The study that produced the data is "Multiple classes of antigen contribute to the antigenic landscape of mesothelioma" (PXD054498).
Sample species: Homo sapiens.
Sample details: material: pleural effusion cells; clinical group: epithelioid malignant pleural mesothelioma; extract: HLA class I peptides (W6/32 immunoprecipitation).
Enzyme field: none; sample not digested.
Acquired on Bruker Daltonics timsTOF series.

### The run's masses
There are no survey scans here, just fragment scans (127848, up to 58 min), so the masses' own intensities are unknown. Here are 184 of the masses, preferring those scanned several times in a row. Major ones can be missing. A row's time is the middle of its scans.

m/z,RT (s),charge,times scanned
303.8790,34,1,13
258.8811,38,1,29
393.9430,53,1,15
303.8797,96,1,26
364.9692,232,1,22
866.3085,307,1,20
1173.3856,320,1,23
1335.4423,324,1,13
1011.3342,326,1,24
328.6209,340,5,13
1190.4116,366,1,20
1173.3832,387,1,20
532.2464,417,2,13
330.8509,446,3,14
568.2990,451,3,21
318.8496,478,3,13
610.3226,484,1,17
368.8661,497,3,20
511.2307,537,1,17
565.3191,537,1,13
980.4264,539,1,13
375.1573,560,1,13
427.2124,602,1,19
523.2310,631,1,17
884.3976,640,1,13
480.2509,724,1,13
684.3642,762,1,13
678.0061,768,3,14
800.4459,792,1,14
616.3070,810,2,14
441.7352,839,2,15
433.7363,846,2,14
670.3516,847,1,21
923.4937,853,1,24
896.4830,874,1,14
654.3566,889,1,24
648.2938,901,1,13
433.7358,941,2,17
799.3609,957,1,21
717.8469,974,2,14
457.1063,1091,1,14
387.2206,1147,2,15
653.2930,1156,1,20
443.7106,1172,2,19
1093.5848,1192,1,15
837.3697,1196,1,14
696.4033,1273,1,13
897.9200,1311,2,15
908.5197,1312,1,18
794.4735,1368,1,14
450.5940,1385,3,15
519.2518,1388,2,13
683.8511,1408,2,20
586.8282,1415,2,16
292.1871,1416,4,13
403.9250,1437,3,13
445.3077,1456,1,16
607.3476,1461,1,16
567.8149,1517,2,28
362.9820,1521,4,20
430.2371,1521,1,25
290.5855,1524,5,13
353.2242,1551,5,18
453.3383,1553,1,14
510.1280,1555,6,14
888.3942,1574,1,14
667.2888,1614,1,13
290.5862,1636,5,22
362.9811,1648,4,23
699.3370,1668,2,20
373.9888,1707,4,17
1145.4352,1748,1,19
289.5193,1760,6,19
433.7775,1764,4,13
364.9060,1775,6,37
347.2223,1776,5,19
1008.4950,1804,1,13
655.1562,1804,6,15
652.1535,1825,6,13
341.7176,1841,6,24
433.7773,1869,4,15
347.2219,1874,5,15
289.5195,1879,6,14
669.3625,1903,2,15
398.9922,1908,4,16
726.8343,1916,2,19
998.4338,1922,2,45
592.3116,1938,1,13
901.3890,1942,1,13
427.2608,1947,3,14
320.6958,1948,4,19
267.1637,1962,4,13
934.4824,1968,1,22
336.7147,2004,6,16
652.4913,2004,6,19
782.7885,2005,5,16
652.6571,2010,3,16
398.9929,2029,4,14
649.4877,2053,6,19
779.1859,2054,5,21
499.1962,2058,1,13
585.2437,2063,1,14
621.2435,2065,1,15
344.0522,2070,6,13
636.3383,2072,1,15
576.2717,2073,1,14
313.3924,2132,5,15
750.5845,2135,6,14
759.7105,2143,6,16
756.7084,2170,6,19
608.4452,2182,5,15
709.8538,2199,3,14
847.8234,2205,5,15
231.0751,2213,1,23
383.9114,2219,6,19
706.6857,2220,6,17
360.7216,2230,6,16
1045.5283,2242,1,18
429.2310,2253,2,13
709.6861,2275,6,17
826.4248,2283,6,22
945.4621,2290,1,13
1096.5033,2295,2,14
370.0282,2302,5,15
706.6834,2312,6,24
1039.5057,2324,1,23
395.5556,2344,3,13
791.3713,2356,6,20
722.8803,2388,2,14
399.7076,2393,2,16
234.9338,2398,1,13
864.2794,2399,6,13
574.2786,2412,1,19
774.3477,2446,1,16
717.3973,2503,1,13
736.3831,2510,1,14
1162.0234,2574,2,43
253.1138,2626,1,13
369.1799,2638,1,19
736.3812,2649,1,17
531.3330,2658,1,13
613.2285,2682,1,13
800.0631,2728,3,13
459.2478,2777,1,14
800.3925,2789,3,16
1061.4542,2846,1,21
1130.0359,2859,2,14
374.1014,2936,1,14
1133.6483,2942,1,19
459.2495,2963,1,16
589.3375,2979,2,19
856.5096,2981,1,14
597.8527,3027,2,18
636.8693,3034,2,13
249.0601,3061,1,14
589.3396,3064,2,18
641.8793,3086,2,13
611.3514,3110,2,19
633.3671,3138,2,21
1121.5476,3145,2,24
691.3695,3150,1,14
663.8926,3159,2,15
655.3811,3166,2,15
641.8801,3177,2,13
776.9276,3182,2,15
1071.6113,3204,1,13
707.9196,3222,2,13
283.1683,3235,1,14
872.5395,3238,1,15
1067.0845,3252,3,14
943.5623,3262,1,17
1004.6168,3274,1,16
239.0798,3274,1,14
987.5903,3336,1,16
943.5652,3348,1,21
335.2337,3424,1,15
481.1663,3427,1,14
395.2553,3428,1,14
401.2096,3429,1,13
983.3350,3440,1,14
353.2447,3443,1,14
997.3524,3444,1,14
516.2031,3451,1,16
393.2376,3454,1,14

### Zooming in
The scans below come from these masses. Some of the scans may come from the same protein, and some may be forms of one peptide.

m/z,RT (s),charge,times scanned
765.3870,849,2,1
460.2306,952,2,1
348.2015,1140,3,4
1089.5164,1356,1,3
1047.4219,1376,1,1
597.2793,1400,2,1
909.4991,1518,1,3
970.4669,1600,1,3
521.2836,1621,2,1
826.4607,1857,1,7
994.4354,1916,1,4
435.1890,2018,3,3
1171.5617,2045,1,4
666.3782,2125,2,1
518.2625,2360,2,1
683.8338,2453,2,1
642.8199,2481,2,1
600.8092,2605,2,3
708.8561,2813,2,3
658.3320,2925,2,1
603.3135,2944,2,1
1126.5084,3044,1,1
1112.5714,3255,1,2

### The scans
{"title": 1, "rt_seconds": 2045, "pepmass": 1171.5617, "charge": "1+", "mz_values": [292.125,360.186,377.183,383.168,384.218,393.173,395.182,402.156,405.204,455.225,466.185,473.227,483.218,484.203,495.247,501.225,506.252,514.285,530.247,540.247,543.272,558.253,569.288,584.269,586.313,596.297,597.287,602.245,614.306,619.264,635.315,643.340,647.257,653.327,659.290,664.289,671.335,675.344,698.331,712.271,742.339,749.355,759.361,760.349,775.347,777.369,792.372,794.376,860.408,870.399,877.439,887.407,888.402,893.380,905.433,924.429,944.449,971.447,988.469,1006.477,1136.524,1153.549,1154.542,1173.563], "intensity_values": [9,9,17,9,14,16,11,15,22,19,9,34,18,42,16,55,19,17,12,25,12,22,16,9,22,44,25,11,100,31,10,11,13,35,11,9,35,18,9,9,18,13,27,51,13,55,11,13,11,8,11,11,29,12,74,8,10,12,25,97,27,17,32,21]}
Leading candidate: TENGVIYQTF
Conf.: 0.99
From: Intelectin-1 (ITLN1, Q8WWA0)
Identified fragments: 614.306: b6, 1006.477: b9, 905.433: b8, 501.225: b5, 777.369: b7, 760.349: b7-NH3, 596.297: b6-H2O, 484.203: b5-NH3, 653.327: y5-H2O, 671.335: y5, 473.227: a5, 1154.542: p-NH3, 888.402: b8-NH3, 759.361: b7-H2O, 988.469: b9-H2O, 540.247: y4-H2O, 597.287: b6-NH3, 586.313: a6, 405.204: int. IYQ, 558.253: y4, 506.252: int. IYQT, 483.218: b5-H2O, 377.183: y3-H2O, 1153.549: p-H2O, 393.173: int. YQT, 402.156: b4, 384.218: int. NGVI, 395.182: y3, 877.439: a8, 887.407: b8-H2O, 292.125: int. YQ, 924.429: y8-NH3

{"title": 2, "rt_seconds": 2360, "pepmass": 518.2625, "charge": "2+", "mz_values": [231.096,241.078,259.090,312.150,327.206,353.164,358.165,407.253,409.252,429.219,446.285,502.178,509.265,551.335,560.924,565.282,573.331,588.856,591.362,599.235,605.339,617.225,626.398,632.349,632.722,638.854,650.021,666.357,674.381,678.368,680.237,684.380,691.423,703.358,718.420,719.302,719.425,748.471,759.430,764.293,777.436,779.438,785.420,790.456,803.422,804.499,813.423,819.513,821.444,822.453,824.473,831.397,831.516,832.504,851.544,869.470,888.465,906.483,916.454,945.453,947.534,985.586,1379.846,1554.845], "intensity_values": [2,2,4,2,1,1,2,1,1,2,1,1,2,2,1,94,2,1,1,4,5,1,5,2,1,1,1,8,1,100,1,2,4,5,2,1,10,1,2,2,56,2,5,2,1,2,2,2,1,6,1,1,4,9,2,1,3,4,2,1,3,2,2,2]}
Leading candidate: EEVIGRFW
Conf.: 0.99
From: RAS guanyl-releasing protein 4 (RASGRP4, Q8TDF6)
Identified fragments: 678.368: y5, 565.282: y4, 777.436: y6, 666.357: b6-H2O, 906.483: y7, 259.090: b2, 888.465: y7-H2O, 231.096: a2, 509.265: p-H2O++, 241.078: b2-H2O, 684.380: b6, 813.423: b7-H2O, 358.165: b3

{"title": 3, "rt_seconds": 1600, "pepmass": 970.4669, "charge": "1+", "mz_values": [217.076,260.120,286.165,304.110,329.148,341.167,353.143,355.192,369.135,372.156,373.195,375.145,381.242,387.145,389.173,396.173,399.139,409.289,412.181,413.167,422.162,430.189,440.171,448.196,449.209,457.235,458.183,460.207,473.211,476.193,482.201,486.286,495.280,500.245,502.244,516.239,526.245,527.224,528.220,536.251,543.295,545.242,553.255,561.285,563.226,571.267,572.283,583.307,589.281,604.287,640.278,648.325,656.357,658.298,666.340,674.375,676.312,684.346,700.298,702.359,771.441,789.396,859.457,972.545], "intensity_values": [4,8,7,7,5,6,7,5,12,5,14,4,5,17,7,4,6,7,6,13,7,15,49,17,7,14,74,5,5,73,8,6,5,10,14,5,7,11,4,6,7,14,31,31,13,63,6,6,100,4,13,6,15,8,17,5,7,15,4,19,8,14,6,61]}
Leading candidate: SESTAIISY
Conf.: 0.99
From: Protein-lysine N-methyltransferase EEF2KMT (EEF2KMT, Q96G04)
Identified fragments: 589.281: b6, 458.183: b5-H2O, 476.193: b5, 571.267: b6-H2O, 561.285: a6, 702.359: b7, 448.196: a5, 387.145: b4-H2O, 684.346: b7-H2O, 789.396: b8, 260.120: int. STA, 304.110: b3, 495.280: y4, 217.076: b2

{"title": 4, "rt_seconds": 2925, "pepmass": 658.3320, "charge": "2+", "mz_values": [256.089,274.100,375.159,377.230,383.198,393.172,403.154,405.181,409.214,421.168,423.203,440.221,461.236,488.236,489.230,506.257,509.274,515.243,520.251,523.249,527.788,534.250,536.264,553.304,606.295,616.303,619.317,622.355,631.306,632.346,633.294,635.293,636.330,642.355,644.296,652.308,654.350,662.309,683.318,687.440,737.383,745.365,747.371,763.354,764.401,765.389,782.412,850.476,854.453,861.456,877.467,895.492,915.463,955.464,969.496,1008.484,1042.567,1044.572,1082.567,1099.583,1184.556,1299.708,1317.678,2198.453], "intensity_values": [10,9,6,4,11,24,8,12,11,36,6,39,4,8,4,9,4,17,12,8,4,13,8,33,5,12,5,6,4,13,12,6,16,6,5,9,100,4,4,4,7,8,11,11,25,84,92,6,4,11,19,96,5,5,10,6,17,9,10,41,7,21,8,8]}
Leading candidate: DTGFLQTLGHNL
Conf.: 0.99
From: Intelectin-1 (ITLN1, Q8WWA0)
Identified fragments: 654.350: y6, 895.492: y8, 782.412: y7, 765.389: y7-NH3, 1099.583: y10, 440.221: y4, 421.168: b4, 553.304: y5, 764.401: y7-H2O, 393.172: a4, 1042.567: y9, 534.250: b5, 763.354: b7, 383.198: y3, 409.214: int. TLGH, 256.089: b3-H2O, 506.257: a5, 274.100: b3, 403.154: b4-H2O, 1184.556: b11, 644.296: b6-H2O, 662.309: b6

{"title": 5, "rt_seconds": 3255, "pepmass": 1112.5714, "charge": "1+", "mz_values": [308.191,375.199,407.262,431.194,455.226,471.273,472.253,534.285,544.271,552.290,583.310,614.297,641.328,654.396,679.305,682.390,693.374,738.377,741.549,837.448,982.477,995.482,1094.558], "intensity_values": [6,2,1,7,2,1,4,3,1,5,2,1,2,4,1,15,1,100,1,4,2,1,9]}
Leading candidate: QFVPPLPEW
Conf.: 0.99
From: Lysine-specific histone demethylase 1A (KDM1A, O60341)
Identified fragments: 738.377: y6, 682.390: b6, 1094.558: p-H2O, 431.194: y3, 308.191: int. PPL, 837.448: y7, 654.396: a6, 472.253: b4, 534.285: int. PPLPE, 455.226: b4-NH3, 375.199: b3, 641.328: y5, 544.271: y4, 407.262: int. VPPL

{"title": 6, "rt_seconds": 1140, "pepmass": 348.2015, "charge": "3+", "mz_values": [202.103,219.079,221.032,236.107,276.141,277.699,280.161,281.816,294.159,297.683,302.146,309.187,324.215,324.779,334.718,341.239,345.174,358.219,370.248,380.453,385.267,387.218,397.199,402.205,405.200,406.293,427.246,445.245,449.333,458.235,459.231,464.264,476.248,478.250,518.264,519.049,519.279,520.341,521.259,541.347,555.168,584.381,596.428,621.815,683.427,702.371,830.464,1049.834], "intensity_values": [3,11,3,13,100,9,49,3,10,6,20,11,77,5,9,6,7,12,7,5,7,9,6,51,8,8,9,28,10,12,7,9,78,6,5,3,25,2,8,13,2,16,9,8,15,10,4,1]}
Leading candidate: not identified

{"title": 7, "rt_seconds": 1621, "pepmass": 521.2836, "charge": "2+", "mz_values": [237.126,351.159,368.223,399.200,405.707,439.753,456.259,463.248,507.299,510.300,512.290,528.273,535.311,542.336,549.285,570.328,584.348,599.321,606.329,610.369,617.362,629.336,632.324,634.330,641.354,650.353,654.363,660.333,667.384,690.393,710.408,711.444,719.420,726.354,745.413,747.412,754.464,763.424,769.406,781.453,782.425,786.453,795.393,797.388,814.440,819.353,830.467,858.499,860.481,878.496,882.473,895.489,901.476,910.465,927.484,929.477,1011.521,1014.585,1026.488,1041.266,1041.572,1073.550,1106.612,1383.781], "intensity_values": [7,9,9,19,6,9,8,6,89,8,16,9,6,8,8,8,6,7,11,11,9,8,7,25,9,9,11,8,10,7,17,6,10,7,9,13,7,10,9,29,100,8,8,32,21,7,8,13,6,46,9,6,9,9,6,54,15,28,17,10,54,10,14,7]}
Leading candidate: YPATVHGALL
Conf.: 0.98
From: Lysine-specific histone demethylase 1A (KDM1A, O60341)
Identified fragments: 1041.572: p, 878.496: y9, 797.388: b8, 781.453: y8, 399.200: b8++, 710.408: y7, 512.290: p-H2O++, 763.424: y8-H2O, 882.473: a9, 910.465: b9, 439.753: y9++, 510.300: y5, 726.354: b7, 860.481: y9-H2O

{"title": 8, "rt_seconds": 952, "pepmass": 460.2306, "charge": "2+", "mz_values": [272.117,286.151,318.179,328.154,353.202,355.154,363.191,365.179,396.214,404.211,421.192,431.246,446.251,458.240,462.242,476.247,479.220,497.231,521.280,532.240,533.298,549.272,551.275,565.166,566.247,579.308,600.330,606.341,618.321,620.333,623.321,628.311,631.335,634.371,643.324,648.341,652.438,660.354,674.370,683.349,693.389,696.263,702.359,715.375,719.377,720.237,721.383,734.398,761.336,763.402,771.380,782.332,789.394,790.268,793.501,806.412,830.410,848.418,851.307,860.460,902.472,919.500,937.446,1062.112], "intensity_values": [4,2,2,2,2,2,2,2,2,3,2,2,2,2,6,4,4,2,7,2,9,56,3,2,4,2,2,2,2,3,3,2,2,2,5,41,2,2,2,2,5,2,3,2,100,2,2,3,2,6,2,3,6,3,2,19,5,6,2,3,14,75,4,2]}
Leading candidate: AEAVSTRW
Conf.: 0.99
From: Transcription initiation factor TFIID subunit 7 (TAF7, Q15545) (or a close relative)
Identified fragments: 719.377: y6, 549.272: y4, 648.341: y5, 462.242: y3, 848.418: y7, 830.410: y7-H2O

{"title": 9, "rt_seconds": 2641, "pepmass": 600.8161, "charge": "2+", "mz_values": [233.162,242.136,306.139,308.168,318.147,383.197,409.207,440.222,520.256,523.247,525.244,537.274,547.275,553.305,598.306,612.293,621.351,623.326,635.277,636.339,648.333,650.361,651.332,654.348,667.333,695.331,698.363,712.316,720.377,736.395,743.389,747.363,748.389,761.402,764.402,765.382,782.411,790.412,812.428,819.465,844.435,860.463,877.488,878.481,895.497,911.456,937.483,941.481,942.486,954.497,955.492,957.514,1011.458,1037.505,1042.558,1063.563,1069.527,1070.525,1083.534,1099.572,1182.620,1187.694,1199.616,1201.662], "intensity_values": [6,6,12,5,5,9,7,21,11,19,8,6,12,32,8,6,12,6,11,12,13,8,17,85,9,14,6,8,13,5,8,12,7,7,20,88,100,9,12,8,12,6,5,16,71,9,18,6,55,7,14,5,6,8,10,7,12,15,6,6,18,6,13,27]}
Relative to scan 4, this peptide measures about 115.03 Da lighter. Recurring here: scan 4's y3, y4, y5, y6, y7, y8, y9 and y10. Moved by the same mass: that scan's b4 to 306.139 (b3 here), b6 to 547.275 (b5 here), b7 to 648.333 (b6 here), b11 to 1069.527 (b10 here).
Leading candidate: TGFLQTLGHNL
Conf.: 0.99
From: Intelectin-1 (ITLN1, Q8WWA0)
Identified fragments: 782.411: y7, 765.382: y7-NH3, 654.348: y6, 895.497: y8, 553.305: y5, 440.222: y4, 764.402: y7-H2O, 937.483: b9-H2O, 878.481: y8-NH3, 1070.525: b10 isotope, 955.492: b9, 648.333: b6, 306.139: b3, 1069.527: b10, 636.339: y6-H2O, 547.275: b5, 1042.558: y9, 383.197: y3, 743.389: b7-H2O, 761.402: b7, 1099.572: y10, 308.168: int. LGH, 877.488: y8-H2O

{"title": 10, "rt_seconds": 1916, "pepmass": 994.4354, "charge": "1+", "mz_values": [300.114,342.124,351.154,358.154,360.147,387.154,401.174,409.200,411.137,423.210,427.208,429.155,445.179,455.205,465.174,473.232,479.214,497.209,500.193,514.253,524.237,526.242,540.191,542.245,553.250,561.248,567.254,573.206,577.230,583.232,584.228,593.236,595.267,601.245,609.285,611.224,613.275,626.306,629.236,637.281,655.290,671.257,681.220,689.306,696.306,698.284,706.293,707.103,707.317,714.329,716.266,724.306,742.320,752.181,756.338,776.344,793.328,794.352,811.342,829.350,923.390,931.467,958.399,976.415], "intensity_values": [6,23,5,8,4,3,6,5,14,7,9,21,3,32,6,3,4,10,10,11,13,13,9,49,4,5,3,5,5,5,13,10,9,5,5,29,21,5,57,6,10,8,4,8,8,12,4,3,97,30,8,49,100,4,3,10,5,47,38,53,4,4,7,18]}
Leading candidate: AESPDELSF
Conf.: 0.99
From: Breast cancer anti-estrogen resistance protein 1 (BCAR1, P56945)
Identified fragments: 742.320: b7, 707.317: y6, 629.236: b6, 829.350: b8, 724.306: b7-H2O, 542.245: int. PDELS, 794.352: y7, 811.342: b8-H2O, 455.205: int. PDEL, 714.329: a7, 611.224: b6-H2O, 342.124: int. PDE, 429.155: int. ESPD, 976.415: p-H2O, 776.344: y7-H2O, 500.193: b5, 358.154: int. DEL, 689.306: y6-H2O, 300.114: int. SPD, 601.245: a6, 923.390: y8

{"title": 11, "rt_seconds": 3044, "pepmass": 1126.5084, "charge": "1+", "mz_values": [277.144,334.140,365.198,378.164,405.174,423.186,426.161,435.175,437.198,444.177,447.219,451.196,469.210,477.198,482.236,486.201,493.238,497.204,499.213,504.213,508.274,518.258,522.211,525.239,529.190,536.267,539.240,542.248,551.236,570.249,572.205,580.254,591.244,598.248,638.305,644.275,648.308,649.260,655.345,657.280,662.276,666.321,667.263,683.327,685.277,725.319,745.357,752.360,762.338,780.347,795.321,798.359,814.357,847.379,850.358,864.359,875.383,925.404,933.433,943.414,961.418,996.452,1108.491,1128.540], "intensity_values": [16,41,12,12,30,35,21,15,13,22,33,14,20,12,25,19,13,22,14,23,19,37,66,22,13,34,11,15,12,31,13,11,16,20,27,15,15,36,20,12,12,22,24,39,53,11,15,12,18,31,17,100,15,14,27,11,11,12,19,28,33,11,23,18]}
Leading candidate: IYSTAFDYF
Conf.: 0.99
From: Phosphatidylinositol 4-kinase alpha (PI4KA, P42356) (or a close relative)
Identified fragments: 798.359: b7, 334.140: int. AFD, 683.327: b6, 518.258: b5-H2O, 423.186: int. YSTA, 536.267: b5, 961.418: b8, 447.219: b4-H2O, 780.347: b7-H2O, 943.414: b8-H2O, 850.358: y7, 1108.491: p-H2O, 497.204: int. AFDY, 444.177: y3, 426.161: y3-H2O, 655.345: a6, 933.433: a8, 508.274: a5, 591.244: y4, 277.144: b2, 644.275: y5-H2O, 662.276: y5

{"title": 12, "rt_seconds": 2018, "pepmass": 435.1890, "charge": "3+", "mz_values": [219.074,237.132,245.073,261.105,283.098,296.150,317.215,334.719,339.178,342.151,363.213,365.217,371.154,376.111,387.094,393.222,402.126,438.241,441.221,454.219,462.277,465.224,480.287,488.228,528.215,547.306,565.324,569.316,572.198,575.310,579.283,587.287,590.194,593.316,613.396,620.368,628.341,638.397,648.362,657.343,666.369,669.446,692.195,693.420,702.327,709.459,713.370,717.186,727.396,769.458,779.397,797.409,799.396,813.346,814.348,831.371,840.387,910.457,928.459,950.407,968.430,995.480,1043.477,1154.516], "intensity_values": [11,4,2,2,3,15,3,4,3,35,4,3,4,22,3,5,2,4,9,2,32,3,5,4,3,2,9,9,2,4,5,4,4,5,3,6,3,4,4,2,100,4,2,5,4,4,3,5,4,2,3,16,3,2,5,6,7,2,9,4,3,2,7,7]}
Leading candidate: MEDMMPKVHW
Conf.: 0.99
From: Ribulose-phosphate 3-epimerase (RPE, Q96AT9) (or a close relative)
Identified fragments: 666.369: y5, 342.151: y2, 462.277: int. PKVH, 376.111: b3, 797.409: y6, 441.221: y3, 928.459: y7, 569.316: y4, 1043.477: y8, 1154.516: y9-H2O, 237.132: int. VH, 488.228: int. MMPK, 245.073: int. ED

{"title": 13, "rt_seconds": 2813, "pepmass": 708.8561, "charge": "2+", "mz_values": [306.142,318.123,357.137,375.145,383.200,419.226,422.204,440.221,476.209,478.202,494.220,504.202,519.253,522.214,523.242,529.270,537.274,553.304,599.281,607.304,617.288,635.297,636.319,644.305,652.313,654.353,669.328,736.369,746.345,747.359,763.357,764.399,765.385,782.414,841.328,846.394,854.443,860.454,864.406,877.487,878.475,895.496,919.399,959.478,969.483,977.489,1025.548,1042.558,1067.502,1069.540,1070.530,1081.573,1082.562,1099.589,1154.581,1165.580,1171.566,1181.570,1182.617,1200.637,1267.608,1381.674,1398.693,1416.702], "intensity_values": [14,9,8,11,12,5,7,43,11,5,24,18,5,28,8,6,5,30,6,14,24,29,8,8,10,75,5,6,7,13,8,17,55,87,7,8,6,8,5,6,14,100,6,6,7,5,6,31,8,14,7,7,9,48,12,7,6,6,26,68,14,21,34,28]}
Against scan 4, the neutral mass is about 101.05 Da heavier. Recurring here: scan 4's y3, y4, y5, y6, y7, y8, y9 and y10. Shifted by that mass: scan 4's b3 to 375.145 (b4 here), b4 to 522.214 (b5 here), b5 to 635.297 (b6 here), b6 to 763.357 (b7 here), b7 to 864.406 (b8 here).
Leading candidate: TDTGFLQTLGHNL
Conf.: 0.99
From: Intelectin-1 (ITLN1, Q8WWA0)
Identified fragments: 895.496: y8, 782.414: y7, 654.353: y6, 1200.637: y11, 765.385: y7-NH3, 1099.589: y10, 440.221: y4, 1042.558: y9, 553.304: y5, 635.297: b6, 1416.702: p, 522.214: b5, 1182.617: y11-H2O, 494.220: a5, 617.288: b6-H2O, 504.202: b5-H2O, 764.399: y7-H2O, 878.475: y8-NH3, 607.304: a6, 1267.608: b12-H2O, 306.142: int. TGF, 383.200: y3, 375.145: b4, 318.123: b3, 1082.562: y10-NH3, 763.357: b7, 357.137: b4-H2O, 846.394: b8-H2O, 1081.573: y10-H2O, 959.478: b9-H2O, 1025.548: y9-NH3, 1171.566: b11, 877.487: y8-H2O, 864.406: b8, 419.226: int. TGFL, 977.489: b9

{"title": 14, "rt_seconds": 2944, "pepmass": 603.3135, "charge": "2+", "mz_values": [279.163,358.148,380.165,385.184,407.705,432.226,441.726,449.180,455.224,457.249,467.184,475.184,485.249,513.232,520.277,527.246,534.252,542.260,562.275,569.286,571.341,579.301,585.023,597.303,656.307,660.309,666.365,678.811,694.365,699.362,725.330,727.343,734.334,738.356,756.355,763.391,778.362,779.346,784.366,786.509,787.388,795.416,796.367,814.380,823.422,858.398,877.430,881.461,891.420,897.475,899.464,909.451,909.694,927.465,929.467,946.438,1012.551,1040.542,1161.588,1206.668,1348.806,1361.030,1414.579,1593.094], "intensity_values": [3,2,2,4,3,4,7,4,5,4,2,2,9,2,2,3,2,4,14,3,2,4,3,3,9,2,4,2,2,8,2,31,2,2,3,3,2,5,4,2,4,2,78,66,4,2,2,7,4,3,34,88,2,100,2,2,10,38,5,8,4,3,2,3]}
Leading candidate: SFLHGNASLLF
Conf.: 0.99
From: Breast cancer anti-estrogen resistance protein 1 (BCAR1, P56945)
Identified fragments: 927.465: b9, 909.451: b9-H2O, 796.367: b8-H2O, 814.380: b8, 1040.542: b10, 899.464: a9, 727.343: b7, 1012.551: a10, 485.249: b4, 656.307: b6, 455.224: b9-H2O++, 542.260: b5, 457.249: a4, 407.705: b8++, 279.163: y2, 380.165: int. HGNA

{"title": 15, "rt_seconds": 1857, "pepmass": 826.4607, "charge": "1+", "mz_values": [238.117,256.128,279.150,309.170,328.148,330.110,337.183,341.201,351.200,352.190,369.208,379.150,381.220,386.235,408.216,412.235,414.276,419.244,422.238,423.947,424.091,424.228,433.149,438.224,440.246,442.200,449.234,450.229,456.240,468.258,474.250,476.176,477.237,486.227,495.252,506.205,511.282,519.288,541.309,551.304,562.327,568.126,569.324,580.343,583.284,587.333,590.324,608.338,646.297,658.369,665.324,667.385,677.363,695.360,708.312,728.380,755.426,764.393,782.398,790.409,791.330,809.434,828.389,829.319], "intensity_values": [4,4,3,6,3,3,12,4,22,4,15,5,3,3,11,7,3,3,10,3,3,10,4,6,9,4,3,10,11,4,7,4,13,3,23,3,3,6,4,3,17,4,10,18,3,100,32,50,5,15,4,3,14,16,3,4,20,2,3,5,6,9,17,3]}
Leading candidate: APAPASISL
Conf.: 0.99
From: tRNA endonuclease ANKZF1 (ANKZF1, Q9H8Y5)
Identified fragments: 587.333: y6, 608.338: b7, 590.324: b7-H2O, 495.252: b6, 755.426: y8, 580.343: a7, 695.360: b8, 658.369: y7, 369.208: int. PASI, 677.363: b8-H2O, 477.237: b6-H2O, 337.183: b4, 408.216: b5, 456.240: int. PASIS, 569.324: y6-H2O, 809.434: p-NH3, 238.117: int. PAS-H2O, 256.128: int. PAS, 419.244: y4

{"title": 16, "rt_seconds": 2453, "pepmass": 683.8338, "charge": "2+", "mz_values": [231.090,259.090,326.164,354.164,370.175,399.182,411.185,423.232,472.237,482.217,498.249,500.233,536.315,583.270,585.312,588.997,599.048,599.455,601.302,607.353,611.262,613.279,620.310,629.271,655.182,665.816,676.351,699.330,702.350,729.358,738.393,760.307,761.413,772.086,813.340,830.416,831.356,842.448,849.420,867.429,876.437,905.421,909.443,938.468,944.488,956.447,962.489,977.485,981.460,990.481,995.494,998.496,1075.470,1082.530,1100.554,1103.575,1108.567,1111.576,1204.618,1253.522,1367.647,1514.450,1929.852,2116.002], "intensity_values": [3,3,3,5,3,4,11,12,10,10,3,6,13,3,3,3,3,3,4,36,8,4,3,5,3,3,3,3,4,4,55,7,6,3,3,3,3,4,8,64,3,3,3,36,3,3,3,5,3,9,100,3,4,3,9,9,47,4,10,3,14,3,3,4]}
Leading candidate: EEIGAEMALRTF
Conf.: 0.99
From: 26S proteasome non-ATPase regulatory subunit 2 (PSMD2, Q13200)
Identified fragments: 995.494: y9, 867.429: y7, 738.393: y6, 1108.567: y10, 938.468: y8, 607.353: y5, 536.315: y4, 423.232: y3, 411.185: b4-H2O, 482.217: b5-H2O, 472.237: a5, 1100.554: b10, 849.420: y7-H2O, 611.262: b6-H2O, 760.307: b7, 500.233: b5, 354.164: b3-H2O, 977.485: y9-H2O, 629.271: b6, 601.302: b11++, 831.356: b8, 1082.530: b10-H2O, 259.090: b2, 813.340: b8-H2O, 498.249: y9++

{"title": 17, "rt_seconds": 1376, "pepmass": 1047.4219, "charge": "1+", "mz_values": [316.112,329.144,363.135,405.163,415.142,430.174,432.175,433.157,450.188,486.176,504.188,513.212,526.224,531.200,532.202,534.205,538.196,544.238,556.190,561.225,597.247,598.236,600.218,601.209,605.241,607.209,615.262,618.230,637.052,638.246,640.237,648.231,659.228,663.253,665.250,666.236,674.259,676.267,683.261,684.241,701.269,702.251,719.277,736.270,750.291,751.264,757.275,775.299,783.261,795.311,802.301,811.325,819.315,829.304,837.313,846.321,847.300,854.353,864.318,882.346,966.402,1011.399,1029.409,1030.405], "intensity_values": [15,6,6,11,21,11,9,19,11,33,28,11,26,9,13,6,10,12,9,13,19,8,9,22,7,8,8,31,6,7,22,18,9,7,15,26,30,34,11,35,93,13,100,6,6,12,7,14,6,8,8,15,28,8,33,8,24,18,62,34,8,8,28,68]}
Leading candidate: STDEANTYF
Conf.: 0.99
From: Intelectin-1 (ITLN1, Q8WWA0)
Identified fragments: 719.277: b7, 701.269: b7-H2O, 1030.405: p-NH3, 864.318: b8-H2O, 882.346: b8, 486.176: b5-H2O, 618.230: b6, 504.188: b5, 1029.409: p-H2O, 526.224: y4-H2O, 601.209: b6-NH3, 415.142: b4-H2O, 433.157: b4, 597.247: y5-H2O, 854.353: a8, 316.112: int. DEA, 702.251: b7-NH3, 544.238: y4, 450.188: int. ANTY, 405.163: a4, 600.218: b6-H2O, 615.262: y5, 598.236: y5-NH3, 329.144: y2

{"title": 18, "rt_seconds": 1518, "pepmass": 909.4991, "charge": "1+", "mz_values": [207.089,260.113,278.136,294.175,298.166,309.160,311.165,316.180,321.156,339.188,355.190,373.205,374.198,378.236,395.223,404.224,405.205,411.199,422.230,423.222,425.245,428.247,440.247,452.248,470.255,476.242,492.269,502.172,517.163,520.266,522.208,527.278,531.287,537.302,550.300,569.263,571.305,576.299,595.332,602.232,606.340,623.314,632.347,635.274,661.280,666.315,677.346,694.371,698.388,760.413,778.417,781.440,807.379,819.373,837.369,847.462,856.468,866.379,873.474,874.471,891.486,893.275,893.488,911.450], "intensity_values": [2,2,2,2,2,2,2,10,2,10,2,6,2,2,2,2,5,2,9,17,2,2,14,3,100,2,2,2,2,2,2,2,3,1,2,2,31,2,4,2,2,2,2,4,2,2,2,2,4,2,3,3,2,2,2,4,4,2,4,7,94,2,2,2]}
Leading candidate: QPITPGPSI
Conf.: 0.99
From: Lysine-specific histone demethylase 1A (KDM1A, O60341)
Identified fragments: 470.255: y5, 891.486: p-H2O, 571.305: y6, 423.222: b4-NH3, 440.247: b4, 316.180: y3, 422.230: b4-H2O, 373.205: y4, 452.248: y5-H2O, 778.417: b8, 781.440: y8, 576.299: b6-H2O, 355.190: y4-H2O, 520.266: b5-NH3, 537.302: b5

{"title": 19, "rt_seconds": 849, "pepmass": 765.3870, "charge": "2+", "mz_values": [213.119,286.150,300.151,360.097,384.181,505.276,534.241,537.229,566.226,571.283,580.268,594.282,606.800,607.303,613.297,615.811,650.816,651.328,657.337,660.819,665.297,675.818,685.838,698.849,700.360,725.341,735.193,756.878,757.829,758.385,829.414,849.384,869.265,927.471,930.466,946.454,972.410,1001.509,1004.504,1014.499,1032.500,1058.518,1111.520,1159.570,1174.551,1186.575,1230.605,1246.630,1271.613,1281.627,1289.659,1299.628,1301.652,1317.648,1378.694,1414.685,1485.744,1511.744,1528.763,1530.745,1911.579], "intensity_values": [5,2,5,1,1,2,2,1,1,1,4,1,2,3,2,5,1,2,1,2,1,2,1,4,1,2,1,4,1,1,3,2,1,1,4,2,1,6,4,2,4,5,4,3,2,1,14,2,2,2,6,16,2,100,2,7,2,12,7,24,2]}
Leading candidate: WVSQRTATAGTASPP
Conf.: 0.99
From: Monoglyceride lipase (MGLL, Q99685)
Identified fragments: 1317.648: b13, 1299.628: b13-H2O, 1230.605: b12, 1414.685: b14, 1001.509: b9, 300.151: y3, 615.811: b12++, 1058.518: b10, 213.119: y2, 930.466: b8, 698.849: b14-H2O++, 1159.570: b11, 829.414: b7, 607.303: b12-NH3++, 606.800: b12-H2O++, 286.150: b2, 657.337: b5, 571.283: b11-H2O++, 650.816: b13-NH3++, 758.385: b6

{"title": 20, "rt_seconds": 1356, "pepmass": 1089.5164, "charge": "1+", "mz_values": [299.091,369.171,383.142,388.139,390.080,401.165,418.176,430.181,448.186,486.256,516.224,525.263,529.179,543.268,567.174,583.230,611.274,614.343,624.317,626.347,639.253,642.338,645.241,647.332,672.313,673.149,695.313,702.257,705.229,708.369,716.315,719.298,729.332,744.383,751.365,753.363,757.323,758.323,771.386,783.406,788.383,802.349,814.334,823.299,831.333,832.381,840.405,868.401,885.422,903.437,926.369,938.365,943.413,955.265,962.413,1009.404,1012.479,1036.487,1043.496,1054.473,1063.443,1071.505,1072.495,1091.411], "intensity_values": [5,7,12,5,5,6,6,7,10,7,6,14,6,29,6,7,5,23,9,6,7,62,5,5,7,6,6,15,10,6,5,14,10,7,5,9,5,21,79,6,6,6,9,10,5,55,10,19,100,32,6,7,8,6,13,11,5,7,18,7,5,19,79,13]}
Leading candidate: KEIGDVENW
Conf.: 0.99
From: Biogenesis of lysosome-related organelles complex 1 subunit 1 (BLOC1S1, P78537)
Identified fragments: 885.422: b8, 1072.495: p-NH3, 771.386: b7, 642.338: b6, 832.381: y7, 543.268: b5, 614.343: a6, 868.401: b8-NH3, 1071.505: p-H2O, 702.257: y6-NH3, 719.298: y6, 525.263: b5-H2O, 448.186: y3, 753.363: b7-H2O, 624.317: b6-H2O, 943.413: y8-H2O, 401.165: int. GDVE, 645.241: y5-NH3

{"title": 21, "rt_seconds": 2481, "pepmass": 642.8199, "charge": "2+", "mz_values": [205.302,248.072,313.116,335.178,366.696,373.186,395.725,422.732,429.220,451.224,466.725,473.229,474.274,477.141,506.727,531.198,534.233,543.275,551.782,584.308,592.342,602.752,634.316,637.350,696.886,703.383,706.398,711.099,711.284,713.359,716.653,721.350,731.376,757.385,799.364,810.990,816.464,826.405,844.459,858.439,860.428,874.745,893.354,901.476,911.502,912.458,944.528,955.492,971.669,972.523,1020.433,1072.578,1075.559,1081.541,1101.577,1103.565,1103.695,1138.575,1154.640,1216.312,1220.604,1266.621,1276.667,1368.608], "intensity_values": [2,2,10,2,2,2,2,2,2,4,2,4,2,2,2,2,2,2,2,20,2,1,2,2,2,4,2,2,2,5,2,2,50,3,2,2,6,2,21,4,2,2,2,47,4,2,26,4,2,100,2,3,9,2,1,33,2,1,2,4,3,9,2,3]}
Leading candidate: RIADQFLGAMY
Conf.: 0.99
From: Lysine-specific histone demethylase 1A (KDM1A, O60341)
Identified fragments: 972.523: b9, 731.376: b6, 901.476: b8, 1103.565: b10, 944.528: a9, 844.459: b7, 584.308: b5, 313.116: y2, 1075.559: a10, 816.464: a7, 713.359: b6-H2O, 703.383: a6, 955.492: b9-NH3, 543.275: b10-H2O++, 373.186: int. LGAM, 422.732: b7++

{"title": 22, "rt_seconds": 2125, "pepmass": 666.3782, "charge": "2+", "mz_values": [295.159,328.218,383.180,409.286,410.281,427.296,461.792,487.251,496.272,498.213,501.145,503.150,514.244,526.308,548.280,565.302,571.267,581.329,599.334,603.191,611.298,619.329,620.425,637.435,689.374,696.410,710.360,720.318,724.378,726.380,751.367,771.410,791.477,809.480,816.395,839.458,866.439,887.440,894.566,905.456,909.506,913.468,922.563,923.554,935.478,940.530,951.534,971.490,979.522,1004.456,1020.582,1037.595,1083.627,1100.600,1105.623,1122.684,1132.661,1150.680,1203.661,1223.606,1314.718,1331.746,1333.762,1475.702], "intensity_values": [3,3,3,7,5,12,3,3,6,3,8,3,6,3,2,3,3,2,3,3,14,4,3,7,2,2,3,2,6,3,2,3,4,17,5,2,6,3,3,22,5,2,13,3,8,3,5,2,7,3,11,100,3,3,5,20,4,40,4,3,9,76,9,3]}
Leading candidate: KAKVPLGDLDLY
Conf.: 0.99
From: Tetratricopeptide repeat protein 17 (TTC17, Q96AE7)
Identified fragments: 1037.595: b10, 1331.746: p, 1150.680: b11, 905.456: y8, 1122.684: a11, 809.480: b8, 611.298: int. PLGDLD, 922.563: b9, 427.296: b4, 1020.582: b10-NH3, 637.435: b6, 409.286: b4-H2O, 496.272: int. PLGDL, 410.281: b4-NH3, 1203.661: y11, 791.477: b8-H2O, 887.440: y8-H2O, 894.566: a9, 923.554: b9 isotope, 461.792: b9++, 295.159: y2

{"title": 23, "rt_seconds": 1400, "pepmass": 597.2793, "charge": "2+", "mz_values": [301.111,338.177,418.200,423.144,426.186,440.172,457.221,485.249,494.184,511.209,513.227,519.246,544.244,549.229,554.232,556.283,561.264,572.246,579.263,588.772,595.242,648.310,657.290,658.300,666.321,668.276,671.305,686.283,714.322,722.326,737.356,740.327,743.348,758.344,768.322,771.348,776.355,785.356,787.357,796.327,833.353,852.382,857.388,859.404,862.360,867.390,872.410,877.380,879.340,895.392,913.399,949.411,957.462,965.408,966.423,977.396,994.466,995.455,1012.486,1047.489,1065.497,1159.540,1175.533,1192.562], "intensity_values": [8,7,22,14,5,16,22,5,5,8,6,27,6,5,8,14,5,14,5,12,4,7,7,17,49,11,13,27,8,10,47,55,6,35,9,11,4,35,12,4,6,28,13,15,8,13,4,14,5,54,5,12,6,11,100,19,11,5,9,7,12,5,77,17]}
Leading candidate: QVNDAFTHVY
Conf.: 0.99
From: WD repeat-containing protein 48 (WDR48, Q8TAF3)
Identified fragments: 966.423: y8, 895.392: b8-H2O, 666.321: y5, 737.356: y6, 758.344: b7-H2O, 852.382: y7, 519.246: y4, 418.200: y3, 457.221: b8++, 440.172: b4-NH3, 1065.497: y9, 949.411: y8-NH3, 588.772: p-NH3++, 994.466: b9-H2O, 1012.486: b9, 511.209: b5-NH3, 301.111: int. NDA, 657.290: b6-H2O, 338.177: int. THV, 1047.489: y9-H2O, 648.310: y5-H2O, 913.399: b8, 485.249: int. FTHV, 995.455: b9-NH3, 776.355: b7

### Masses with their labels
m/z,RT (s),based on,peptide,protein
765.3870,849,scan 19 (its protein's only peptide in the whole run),WVSQRTATAGTASPP,MGLL (rests on one peptide)
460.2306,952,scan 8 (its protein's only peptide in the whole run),AEAVSTRW,TAF7 (or a close relative) (rests on one peptide)
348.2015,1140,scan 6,not assigned,-
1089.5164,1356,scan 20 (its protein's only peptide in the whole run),KEIGDVENW,BLOC1S1 (rests on one peptide)
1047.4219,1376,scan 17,STDEANTYF,ITLN1
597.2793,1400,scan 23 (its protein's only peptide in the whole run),QVNDAFTHVY,WDR48 (rests on one peptide)
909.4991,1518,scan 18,QPITPGPSI,KDM1A
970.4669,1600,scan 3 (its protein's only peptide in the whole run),SESTAIISY,EEF2KMT (rests on one peptide)
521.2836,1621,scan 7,YPATVHGALL,KDM1A
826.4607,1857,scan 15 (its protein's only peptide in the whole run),APAPASISL,ANKZF1 (rests on one peptide)
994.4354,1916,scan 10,AESPDELSF,BCAR1
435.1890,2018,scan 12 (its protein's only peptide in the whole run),MEDMMPKVHW,RPE (or a close relative) (rests on one peptide)
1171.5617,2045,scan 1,TENGVIYQTF,ITLN1
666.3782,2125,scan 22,KAKVPLGDLDLY,TTC17
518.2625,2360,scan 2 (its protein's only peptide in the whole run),EEVIGRFW,RASGRP4 (rests on one peptide)
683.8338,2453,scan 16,EEIGAEMALRTF,PSMD2
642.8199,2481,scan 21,RIADQFLGAMY,KDM1A
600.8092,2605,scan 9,TGFLQTLGHNL,ITLN1
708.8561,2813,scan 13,TDTGFLQTLGHNL,ITLN1
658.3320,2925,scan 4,DTGFLQTLGHNL,ITLN1
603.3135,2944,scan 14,SFLHGNASLLF,BCAR1
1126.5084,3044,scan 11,IYSTAFDYF,PI4KA (or a close relative)
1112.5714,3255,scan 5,QFVPPLPEW,KDM1A

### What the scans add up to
- Scans 1, 4, 9, 13 and 17: 5 peptides of Intelectin-1 (ITLN1, Q8WWA0). These scans cover residues 18-26, 60-69 and 171-183 of its 313 residues.
- Scans 5, 7, 18 and 21: 4 peptides of Lysine-specific histone demethylase 1A (KDM1A, O60341). These scans cover residues 638-646, 778-786, 807-816 and 824-834 of its 852 residues.
- Scans 10 and 14: 2 peptides of Breast cancer anti-estrogen resistance protein 1 (BCAR1, P56945). These scans cover residues 16-24 and 595-605 of its 870 residues.